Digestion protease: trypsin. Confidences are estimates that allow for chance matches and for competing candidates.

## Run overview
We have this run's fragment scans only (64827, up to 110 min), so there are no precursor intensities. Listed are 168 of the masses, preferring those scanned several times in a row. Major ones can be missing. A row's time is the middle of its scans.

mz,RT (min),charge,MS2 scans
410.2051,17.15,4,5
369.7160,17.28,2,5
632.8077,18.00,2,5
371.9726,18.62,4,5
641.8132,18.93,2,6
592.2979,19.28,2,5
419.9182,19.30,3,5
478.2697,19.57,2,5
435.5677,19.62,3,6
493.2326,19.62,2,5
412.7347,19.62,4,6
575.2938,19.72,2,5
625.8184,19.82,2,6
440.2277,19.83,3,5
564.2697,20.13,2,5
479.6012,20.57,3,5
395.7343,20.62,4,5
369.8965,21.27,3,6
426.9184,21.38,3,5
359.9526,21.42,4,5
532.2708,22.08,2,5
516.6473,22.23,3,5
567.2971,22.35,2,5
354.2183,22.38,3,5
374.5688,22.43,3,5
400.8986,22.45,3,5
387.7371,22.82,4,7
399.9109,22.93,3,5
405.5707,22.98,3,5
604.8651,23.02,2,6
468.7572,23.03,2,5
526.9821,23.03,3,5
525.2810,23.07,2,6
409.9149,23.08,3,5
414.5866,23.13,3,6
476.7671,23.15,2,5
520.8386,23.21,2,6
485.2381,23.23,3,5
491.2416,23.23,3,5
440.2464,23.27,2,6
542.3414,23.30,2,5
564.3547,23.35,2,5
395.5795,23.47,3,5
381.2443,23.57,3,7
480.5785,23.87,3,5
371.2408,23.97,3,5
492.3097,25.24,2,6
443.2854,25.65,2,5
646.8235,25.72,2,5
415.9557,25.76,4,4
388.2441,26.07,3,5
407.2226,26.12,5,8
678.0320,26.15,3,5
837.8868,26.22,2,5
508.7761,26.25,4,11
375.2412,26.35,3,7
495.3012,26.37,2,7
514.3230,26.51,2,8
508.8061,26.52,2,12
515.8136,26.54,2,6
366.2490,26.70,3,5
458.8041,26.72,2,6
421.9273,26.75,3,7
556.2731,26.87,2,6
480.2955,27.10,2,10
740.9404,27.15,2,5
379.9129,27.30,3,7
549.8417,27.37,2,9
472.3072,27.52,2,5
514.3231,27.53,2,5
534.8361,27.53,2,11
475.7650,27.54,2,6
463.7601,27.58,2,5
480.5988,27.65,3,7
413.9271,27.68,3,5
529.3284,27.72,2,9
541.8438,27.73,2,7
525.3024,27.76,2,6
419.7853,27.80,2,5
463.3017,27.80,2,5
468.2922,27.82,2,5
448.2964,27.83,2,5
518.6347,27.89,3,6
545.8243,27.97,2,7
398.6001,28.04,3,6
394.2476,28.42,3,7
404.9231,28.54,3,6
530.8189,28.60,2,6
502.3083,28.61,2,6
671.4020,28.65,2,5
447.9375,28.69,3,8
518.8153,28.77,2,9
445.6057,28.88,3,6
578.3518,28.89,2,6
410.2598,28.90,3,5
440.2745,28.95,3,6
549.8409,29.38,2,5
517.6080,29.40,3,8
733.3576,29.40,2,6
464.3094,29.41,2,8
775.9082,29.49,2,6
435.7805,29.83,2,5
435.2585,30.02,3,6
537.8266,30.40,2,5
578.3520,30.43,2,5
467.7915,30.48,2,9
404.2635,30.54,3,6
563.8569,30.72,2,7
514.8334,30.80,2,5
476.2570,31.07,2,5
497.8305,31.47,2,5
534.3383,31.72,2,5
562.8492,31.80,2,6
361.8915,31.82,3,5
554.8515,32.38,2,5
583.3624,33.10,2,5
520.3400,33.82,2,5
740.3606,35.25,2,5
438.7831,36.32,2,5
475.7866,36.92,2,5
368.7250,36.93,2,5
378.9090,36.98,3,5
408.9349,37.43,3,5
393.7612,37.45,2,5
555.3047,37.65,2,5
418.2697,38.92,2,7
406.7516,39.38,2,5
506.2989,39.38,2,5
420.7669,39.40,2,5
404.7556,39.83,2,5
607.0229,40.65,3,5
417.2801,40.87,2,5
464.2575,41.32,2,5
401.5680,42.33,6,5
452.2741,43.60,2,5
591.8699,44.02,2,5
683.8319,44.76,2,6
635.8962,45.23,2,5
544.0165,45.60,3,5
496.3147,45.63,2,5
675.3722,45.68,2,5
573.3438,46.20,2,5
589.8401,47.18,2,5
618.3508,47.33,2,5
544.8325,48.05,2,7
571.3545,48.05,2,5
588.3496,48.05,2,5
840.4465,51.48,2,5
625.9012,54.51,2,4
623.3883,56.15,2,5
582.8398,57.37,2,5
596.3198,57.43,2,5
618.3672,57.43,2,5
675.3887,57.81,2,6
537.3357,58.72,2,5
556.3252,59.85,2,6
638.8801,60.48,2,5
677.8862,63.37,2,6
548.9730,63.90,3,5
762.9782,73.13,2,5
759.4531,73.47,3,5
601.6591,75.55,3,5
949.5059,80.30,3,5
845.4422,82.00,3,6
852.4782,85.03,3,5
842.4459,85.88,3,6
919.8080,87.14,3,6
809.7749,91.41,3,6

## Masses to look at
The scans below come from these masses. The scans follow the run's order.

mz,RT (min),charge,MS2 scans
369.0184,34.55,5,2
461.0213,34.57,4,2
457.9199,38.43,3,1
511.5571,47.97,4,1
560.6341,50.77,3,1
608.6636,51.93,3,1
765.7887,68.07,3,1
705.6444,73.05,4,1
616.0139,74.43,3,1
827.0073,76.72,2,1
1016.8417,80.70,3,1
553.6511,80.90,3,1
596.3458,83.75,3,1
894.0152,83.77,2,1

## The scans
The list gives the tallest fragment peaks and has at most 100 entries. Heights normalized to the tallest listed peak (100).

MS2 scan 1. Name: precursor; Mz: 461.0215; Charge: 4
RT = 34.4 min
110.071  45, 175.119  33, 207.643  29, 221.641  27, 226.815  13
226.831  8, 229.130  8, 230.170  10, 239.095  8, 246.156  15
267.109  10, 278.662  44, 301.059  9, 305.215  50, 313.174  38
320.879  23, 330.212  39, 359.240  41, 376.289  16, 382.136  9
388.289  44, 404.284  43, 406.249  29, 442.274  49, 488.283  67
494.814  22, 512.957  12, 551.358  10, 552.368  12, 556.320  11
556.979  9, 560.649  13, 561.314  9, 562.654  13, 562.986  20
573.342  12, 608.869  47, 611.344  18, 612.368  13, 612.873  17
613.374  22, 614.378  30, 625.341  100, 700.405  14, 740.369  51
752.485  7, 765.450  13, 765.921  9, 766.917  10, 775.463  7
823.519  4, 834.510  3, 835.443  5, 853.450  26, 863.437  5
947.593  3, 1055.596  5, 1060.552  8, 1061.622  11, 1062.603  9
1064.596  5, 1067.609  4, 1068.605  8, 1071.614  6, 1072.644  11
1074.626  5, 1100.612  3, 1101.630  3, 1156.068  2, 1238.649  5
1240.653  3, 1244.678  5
Top candidate: [+304.2071]-HNK[+304.2071]LDHEIAR, probability 0.99
Fragment assignments:
mz,ion
175.119,y1
246.156,y2
359.240,y3
488.283,y4
625.341,y5
313.174,y5²⁺
740.369,y6
853.450,y7
700.405,y9²⁺
442.274,b1
221.641,b1²⁺
556.320,b2
278.662,b2²⁺
494.814,b3²⁺
330.212,b3³⁺
551.358,b4²⁺
608.869,b5²⁺
406.249,b5³⁺
229.130,y2-NH3
835.443,y7-H2O
267.109,HE internal
382.136,DHE internal
775.463,NK[+304.2071]LD internal
110.071,immonium H
305.215,tag ion

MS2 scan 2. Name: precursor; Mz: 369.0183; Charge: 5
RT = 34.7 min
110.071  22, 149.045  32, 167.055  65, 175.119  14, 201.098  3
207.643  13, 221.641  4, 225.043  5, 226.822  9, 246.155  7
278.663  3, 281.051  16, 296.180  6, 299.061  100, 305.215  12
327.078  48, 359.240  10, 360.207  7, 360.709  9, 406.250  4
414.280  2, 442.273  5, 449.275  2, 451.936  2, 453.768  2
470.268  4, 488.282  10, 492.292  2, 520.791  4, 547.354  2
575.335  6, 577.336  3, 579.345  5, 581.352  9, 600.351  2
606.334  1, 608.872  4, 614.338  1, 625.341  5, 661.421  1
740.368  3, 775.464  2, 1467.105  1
The same neutral mass as scan 1, at another charge and at about the same time. The peaks in common include that scan's b5²⁺, b5³⁺, y1, y2, y3, y4, y5 and y6.
Top candidate: [+304.2071]-HNK[+304.2071]LDHEIAR, probability 0.99
Fragment assignments:
mz,ion
175.119,y1
246.155,y2
359.240,y3
488.282,y4
625.341,y5
740.368,y6
442.273,b1
221.641,b1²⁺
278.663,b2²⁺
608.872,b5²⁺
406.250,b5³⁺
451.936,b6³⁺
470.268,y4-H2O
600.351,b5-NH3²⁺
414.280,a1
661.421,K[+304.2071]LD internal
775.464,NK[+304.2071]LD internal
110.071,immonium H
305.215,tag ion

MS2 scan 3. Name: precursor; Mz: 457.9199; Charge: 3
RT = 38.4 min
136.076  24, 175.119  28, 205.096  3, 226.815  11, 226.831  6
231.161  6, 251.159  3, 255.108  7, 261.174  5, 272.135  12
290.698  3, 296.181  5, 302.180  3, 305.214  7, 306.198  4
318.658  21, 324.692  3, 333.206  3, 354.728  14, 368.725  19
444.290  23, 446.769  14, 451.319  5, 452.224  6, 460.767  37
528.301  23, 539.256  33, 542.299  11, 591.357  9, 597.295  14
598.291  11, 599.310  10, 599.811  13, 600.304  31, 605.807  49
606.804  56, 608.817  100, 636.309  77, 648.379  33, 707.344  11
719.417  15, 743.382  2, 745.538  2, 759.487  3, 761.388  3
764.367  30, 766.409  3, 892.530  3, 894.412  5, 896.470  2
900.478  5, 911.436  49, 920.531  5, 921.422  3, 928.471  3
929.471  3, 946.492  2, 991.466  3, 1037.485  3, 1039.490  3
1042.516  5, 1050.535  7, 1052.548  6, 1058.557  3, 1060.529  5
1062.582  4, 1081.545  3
Top candidate: [+304.2071]-RFGAPSYNR, probability 0.99
Fragment assignments:
mz,ion
175.119,y1
452.224,y3
539.256,y4
636.309,y5
318.658,y5²⁺
707.344,y6
764.367,y7
911.436,y8
231.161,b1²⁺
333.206,b3²⁺
368.725,b4²⁺
920.531,b6
460.767,b6²⁺
542.299,b7²⁺
272.135,y2-NH3
894.412,y8-NH3
591.357,b2-NH3
296.181,b2-NH3²⁺
648.379,b3-NH3
324.692,b3-NH3²⁺
719.417,b4-NH3
892.530,a6
205.096,FG internal
136.076,immonium Y
305.214,tag ion

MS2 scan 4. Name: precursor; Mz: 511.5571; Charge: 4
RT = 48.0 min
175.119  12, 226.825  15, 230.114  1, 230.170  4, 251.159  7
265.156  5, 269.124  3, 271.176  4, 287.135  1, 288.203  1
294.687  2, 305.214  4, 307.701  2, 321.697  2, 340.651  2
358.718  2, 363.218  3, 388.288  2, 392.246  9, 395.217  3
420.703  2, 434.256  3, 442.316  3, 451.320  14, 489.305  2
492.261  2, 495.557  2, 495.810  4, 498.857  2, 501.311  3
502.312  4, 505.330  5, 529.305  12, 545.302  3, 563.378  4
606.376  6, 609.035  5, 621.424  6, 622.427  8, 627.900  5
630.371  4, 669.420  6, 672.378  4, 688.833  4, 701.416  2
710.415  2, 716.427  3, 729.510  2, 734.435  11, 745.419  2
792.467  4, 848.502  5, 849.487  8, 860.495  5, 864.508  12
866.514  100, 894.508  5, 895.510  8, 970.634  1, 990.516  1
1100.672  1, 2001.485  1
Top candidate: [+304.2071]-SHLM[+15.9949]EELK[+304.2071]K[+304.2071], probability 0.99
Fragment assignments:
mz,ion
451.320,y1
442.316,y2²⁺
498.857,y3²⁺
563.378,y4²⁺
627.900,y5²⁺
701.416,y6²⁺
392.246,b1
529.305,b2
265.156,b2²⁺
321.697,b3²⁺
395.217,b4²⁺
669.420,y6-CH4SO²⁺
501.311,a2
495.557,precursor-CH4SO⁴⁺
305.214,tag ion
495.810,precursor-CH4SO⁴⁺ isotope

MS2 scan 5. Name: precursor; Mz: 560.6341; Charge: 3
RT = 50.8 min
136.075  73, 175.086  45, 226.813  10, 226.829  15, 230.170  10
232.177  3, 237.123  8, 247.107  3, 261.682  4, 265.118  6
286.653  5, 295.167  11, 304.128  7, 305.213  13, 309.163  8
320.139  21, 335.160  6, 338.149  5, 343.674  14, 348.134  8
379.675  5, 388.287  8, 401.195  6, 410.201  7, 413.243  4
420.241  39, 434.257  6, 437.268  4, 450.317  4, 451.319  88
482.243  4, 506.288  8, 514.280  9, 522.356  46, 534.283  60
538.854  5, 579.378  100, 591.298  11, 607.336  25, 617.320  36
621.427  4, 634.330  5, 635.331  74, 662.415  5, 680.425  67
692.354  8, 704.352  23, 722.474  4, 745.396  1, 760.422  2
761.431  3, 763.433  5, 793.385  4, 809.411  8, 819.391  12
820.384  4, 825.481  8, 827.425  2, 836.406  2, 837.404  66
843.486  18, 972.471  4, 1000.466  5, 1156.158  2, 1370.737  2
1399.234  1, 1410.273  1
Top candidate: unknown

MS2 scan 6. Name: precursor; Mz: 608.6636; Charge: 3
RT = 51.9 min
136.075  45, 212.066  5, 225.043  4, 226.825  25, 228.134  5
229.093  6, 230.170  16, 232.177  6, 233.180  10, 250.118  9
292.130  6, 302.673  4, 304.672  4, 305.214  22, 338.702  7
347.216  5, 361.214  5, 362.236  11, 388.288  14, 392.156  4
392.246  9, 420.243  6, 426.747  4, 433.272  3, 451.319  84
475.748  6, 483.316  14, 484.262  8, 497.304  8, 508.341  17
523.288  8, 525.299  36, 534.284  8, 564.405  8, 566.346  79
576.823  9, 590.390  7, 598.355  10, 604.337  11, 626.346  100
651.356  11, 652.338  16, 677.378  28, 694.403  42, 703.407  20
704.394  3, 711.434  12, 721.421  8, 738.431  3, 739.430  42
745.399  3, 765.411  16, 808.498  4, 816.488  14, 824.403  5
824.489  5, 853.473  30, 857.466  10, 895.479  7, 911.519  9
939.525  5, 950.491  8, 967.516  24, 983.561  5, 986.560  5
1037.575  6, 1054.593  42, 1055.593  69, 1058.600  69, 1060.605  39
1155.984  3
Top candidate: [+304.2071]-GYTINNYQDK[+304.2071], probability 0.99
Fragment assignments:
mz,ion
451.319,y1
566.346,y2
694.403,y3
857.466,y4
362.236,b1
525.299,b2
626.346,b3
739.430,b4
853.473,b5
967.516,b6
677.378,y3-NH3
338.702,y3-H2O²⁺
721.421,b4-H2O
950.491,b6-NH3
497.304,a2
598.355,a3
711.434,a4
939.525,a6
228.134,IN internal
229.093,NN internal
292.130,YQ internal
392.156,NNY internal
136.075,immonium Y
305.214,tag ion

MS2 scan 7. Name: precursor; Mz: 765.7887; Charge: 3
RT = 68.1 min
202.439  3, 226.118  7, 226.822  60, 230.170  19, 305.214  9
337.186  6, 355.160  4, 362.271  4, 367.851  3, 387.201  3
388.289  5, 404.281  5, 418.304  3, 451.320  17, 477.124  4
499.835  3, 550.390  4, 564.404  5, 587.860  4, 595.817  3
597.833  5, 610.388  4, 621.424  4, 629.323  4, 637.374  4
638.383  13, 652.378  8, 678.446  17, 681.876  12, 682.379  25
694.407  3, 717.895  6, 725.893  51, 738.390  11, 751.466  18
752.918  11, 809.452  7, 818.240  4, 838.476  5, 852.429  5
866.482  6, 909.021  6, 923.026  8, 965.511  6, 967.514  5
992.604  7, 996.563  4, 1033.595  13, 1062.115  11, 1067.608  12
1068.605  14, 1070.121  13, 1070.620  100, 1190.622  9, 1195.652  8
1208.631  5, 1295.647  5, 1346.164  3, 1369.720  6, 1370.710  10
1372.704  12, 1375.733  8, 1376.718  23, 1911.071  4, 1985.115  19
Top candidate: TRELEK[+304.2071]LENSLGGIK[+304.2071], probability 0.90
Fragment assignments:
mz,ion
451.320,y1
564.404,y2
621.424,y3
678.446,y4
992.604,y7
387.201,b3
629.323,b5
587.860,b7²⁺
652.378,b8²⁺
752.918,b10²⁺
809.452,b11²⁺
866.482,b13²⁺
923.026,b14²⁺
305.214,tag ion

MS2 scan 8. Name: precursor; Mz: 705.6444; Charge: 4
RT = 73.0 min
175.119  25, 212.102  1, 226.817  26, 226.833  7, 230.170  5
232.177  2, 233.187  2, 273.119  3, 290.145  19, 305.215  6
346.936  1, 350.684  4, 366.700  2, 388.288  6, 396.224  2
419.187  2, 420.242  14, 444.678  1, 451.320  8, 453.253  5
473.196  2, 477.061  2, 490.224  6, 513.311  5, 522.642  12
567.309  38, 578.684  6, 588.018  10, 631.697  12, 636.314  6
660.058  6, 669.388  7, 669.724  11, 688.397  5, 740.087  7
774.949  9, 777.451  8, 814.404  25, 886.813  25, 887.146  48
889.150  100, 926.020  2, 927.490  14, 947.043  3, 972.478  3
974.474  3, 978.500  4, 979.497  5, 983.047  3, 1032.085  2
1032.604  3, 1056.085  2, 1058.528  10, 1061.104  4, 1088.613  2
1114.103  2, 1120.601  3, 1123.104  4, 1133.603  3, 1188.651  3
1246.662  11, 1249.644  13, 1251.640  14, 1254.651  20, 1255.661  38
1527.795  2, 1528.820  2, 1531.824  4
Top candidate: [+304.2071]-DESIRLDK[+304.2071]PVMLGGPLAEDR, probability 0.99
Fragment assignments:
mz,ion
175.119,y1
290.145,y2
419.187,y3
490.224,y4
350.684,y6²⁺
814.404,y8
927.490,y9
1058.528,y10
1254.651,y12
420.242,b1
636.314,b3
453.253,b5²⁺
1133.603,b7
567.309,b7²⁺
522.642,b8³⁺
588.018,b10³⁺
947.043,b11²⁺
631.697,b11³⁺
669.388,b12³⁺
1032.085,b13²⁺
688.397,b13³⁺
777.451,b16³⁺
273.119,y2-NH3
473.196,y4-NH3
774.949,b8-NH3²⁺
212.102,GGP internal
305.215,tag ion
669.724,b12³⁺ isotope

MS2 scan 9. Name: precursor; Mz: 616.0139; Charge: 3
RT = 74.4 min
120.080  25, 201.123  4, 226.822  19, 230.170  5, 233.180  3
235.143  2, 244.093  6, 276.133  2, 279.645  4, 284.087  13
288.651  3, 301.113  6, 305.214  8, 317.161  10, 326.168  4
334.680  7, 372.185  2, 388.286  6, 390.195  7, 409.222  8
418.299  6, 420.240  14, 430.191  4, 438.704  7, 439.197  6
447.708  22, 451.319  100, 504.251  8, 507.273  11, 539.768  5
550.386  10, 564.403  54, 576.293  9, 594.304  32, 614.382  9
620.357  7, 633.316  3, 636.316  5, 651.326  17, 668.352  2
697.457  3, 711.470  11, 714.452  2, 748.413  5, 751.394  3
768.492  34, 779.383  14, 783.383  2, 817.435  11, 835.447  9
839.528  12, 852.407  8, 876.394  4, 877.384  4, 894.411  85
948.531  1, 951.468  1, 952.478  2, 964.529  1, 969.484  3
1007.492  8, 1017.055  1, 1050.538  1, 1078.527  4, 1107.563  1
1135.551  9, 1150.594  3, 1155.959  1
Top candidate: [+304.2071]-DSSGQDLAGFLK[+304.2071], probability 0.99
Fragment assignments:
mz,ion
451.319,y1
564.403,y2
711.470,y3
768.492,y4
839.528,y5
420.240,b1
507.273,b2
594.304,b3
651.326,b4
779.383,b5
894.411,b6
1007.492,b7
1078.527,b8
1135.551,b9
576.293,b3-H2O
633.316,b4-H2O
876.394,b6-H2O
877.384,b6-NH3
751.394,a5
1050.538,a8
1107.563,a9
244.093,QD internal
276.133,AGF internal
301.113,GQD internal
120.080,immonium F
305.214,tag ion
Likely interfering peptide: [+304.2071]-ISDQSISDFVK[+304.2071], charge 3, m/z 616.35; its peaks: y2 550.386, b3 620.357, y3 697.457, b4 748.413, b5 835.447, b6 948.531, b8 1150.594

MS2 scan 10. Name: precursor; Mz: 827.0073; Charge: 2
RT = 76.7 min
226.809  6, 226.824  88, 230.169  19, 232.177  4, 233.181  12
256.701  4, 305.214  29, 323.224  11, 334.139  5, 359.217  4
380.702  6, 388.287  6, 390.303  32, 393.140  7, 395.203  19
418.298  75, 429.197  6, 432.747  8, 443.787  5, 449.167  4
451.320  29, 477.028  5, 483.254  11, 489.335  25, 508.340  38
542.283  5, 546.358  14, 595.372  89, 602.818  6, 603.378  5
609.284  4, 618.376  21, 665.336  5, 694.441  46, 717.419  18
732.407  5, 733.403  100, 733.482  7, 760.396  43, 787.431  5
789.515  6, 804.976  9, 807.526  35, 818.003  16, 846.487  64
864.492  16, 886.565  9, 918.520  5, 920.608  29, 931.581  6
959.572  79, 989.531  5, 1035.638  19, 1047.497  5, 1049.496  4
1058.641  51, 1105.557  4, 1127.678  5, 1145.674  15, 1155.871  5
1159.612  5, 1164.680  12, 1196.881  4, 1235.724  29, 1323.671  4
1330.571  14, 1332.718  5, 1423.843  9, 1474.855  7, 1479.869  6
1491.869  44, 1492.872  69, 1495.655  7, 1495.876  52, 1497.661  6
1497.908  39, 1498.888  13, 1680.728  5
Top candidate: [+304.2071]-IAEDILVSGK[+304.2071], probability 0.99
Fragment assignments:
mz,ion
451.320,y1
508.340,y2
595.372,y3
694.441,y4
807.526,y5
920.608,y6
1035.638,y7
1164.680,y8
1235.724,y9
418.298,b1
489.335,b2
618.376,b3
733.403,b4
846.487,b5
959.572,b6
1058.641,b7
1145.674,b8
789.515,y5-H2O
390.303,a1
931.581,a6
818.003,precursor-H2O²⁺
429.197,AEDI internal
305.214,tag ion

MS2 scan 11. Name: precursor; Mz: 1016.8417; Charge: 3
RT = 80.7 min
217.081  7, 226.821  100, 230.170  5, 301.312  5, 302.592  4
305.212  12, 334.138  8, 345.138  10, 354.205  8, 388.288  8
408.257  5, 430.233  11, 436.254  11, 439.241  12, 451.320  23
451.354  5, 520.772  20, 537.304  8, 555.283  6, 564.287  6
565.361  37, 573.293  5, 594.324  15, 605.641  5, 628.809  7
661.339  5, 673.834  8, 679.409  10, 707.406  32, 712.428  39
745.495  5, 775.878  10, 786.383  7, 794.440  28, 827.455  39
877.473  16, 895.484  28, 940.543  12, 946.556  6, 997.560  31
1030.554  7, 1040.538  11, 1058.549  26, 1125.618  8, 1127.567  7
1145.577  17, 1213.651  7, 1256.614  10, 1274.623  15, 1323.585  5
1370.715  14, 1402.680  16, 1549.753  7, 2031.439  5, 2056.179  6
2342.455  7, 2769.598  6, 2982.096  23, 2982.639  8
Top candidate: [+304.2071]-MTGLSTYSEQFEGTSQGLDFNK[+304.2071], probability 0.99
Fragment assignments:
mz,ion
451.320,y1
565.361,y2
712.428,y3
827.455,y4
940.543,y5
997.560,y6
1125.618,y7
1370.715,y10
1256.614,y20²⁺
436.254,b1
537.304,b2
594.324,b3
707.406,b4
794.440,b5
895.484,b6
1058.549,b7
1145.577,b8
1274.623,b9
1402.680,b10
1549.753,b11
877.473,b6-H2O
1040.538,b7-H2O
1127.567,b8-H2O
408.257,a1
679.409,a4
1030.554,a7
217.081,SE internal
334.138,FEG internal
345.138,SEQ internal
305.212,tag ion

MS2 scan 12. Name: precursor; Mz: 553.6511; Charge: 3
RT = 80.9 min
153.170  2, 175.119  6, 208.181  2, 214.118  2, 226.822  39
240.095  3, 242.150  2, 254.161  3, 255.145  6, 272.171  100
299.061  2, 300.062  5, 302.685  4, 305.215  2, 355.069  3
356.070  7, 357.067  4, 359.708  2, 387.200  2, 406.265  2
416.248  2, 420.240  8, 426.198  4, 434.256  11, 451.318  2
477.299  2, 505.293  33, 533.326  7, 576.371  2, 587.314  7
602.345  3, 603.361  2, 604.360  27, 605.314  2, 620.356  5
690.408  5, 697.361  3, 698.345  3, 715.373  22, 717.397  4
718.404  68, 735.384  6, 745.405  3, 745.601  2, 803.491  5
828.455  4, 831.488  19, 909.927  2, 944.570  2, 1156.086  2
Top candidate: [+304.2071]-EAVNLIQSLDPR, probability 0.99
Fragment assignments:
mz,ion
175.119,y1
272.171,y2
387.200,y3
587.314,y5
715.373,y6
828.455,y7
434.256,b1
505.293,b2
604.360,b3
718.404,b4
831.488,b5
944.570,b6
254.161,y2-H2O
255.145,y2-NH3
697.361,y6-H2O
698.345,y6-NH3
406.265,a1
477.299,a2
576.371,a3
690.408,a4
803.491,a5
214.118,VN internal
242.150,IQ internal
305.215,tag ion

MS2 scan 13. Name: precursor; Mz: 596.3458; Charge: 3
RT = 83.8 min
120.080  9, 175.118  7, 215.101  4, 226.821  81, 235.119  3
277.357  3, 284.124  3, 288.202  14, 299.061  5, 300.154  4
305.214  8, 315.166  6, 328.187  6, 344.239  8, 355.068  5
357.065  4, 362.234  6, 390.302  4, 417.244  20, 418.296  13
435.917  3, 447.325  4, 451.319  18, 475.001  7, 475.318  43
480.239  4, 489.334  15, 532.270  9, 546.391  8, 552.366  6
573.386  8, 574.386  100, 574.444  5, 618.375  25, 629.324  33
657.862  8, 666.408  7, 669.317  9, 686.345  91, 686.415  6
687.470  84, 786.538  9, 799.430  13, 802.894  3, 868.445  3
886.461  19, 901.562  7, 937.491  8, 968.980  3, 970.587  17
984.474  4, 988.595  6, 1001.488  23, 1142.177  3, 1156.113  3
Top candidate: [+304.2071]-GLVLVDSIGPDELR, probability 0.99
Fragment assignments:
mz,ion
175.118,y1
288.202,y2
417.244,y3
532.270,y4
629.324,y5
315.166,y5²⁺
686.345,y6
799.430,y7
886.461,y8
1001.488,y9
362.234,b1
475.318,b2
574.386,b3
687.470,b4
786.538,b5
901.562,b6
988.595,b7
669.317,y6-NH3
868.445,y8-H2O
970.587,b7-H2O
447.325,a2
546.391,a3
215.101,VD internal
328.187,LVD internal
305.214,tag ion

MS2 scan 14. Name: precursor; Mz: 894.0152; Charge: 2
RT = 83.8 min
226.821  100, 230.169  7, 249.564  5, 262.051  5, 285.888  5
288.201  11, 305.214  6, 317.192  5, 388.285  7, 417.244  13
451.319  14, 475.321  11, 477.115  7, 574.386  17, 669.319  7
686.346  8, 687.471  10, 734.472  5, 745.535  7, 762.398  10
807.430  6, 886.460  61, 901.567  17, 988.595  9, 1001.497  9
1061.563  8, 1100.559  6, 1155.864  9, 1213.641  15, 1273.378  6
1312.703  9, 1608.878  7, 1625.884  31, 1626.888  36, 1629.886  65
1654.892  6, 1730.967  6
Same neutral mass as scan 13, at another charge and at about the same time. Shared peaks include scan 13's b4, b6, b7, y2, y3, y6, y8 and y9.
Top candidate: [+304.2071]-GLVLVDSIGPDELR, probability 0.99
Fragment assignments:
mz,ion
288.201,y2
417.244,y3
686.346,y6
886.460,y8
1001.497,y9
1100.559,y10
1213.641,y11
1312.703,y12
475.321,b2
574.386,b3
687.471,b4
901.567,b6
988.595,b7
669.319,y6-NH3
305.214,tag ion

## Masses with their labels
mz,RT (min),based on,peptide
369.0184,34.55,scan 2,[+304.2071]-HNK[+304.2071]LDHEIAR
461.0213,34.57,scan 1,[+304.2071]-HNK[+304.2071]LDHEIAR
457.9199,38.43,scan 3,[+304.2071]-RFGAPSYNR
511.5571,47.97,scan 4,[+304.2071]-SHLM[+15.9949]EELK[+304.2071]K[+304.2071]
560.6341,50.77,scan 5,unlabelled
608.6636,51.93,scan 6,[+304.2071]-GYTINNYQDK[+304.2071]
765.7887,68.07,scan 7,TRELEK[+304.2071]LENSLGGIK[+304.2071]
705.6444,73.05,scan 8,[+304.2071]-DESIRLDK[+304.2071]PVMLGGPLAEDR
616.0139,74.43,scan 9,[+304.2071]-DSSGQDLAGFLK[+304.2071]
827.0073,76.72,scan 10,[+304.2071]-IAEDILVSGK[+304.2071]
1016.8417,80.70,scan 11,[+304.2071]-MTGLSTYSEQFEGTSQGLDFNK[+304.2071]
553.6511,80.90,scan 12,[+304.2071]-EAVNLIQSLDPR
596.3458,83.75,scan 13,[+304.2071]-GLVLVDSIGPDELR
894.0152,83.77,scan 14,[+304.2071]-GLVLVDSIGPDELR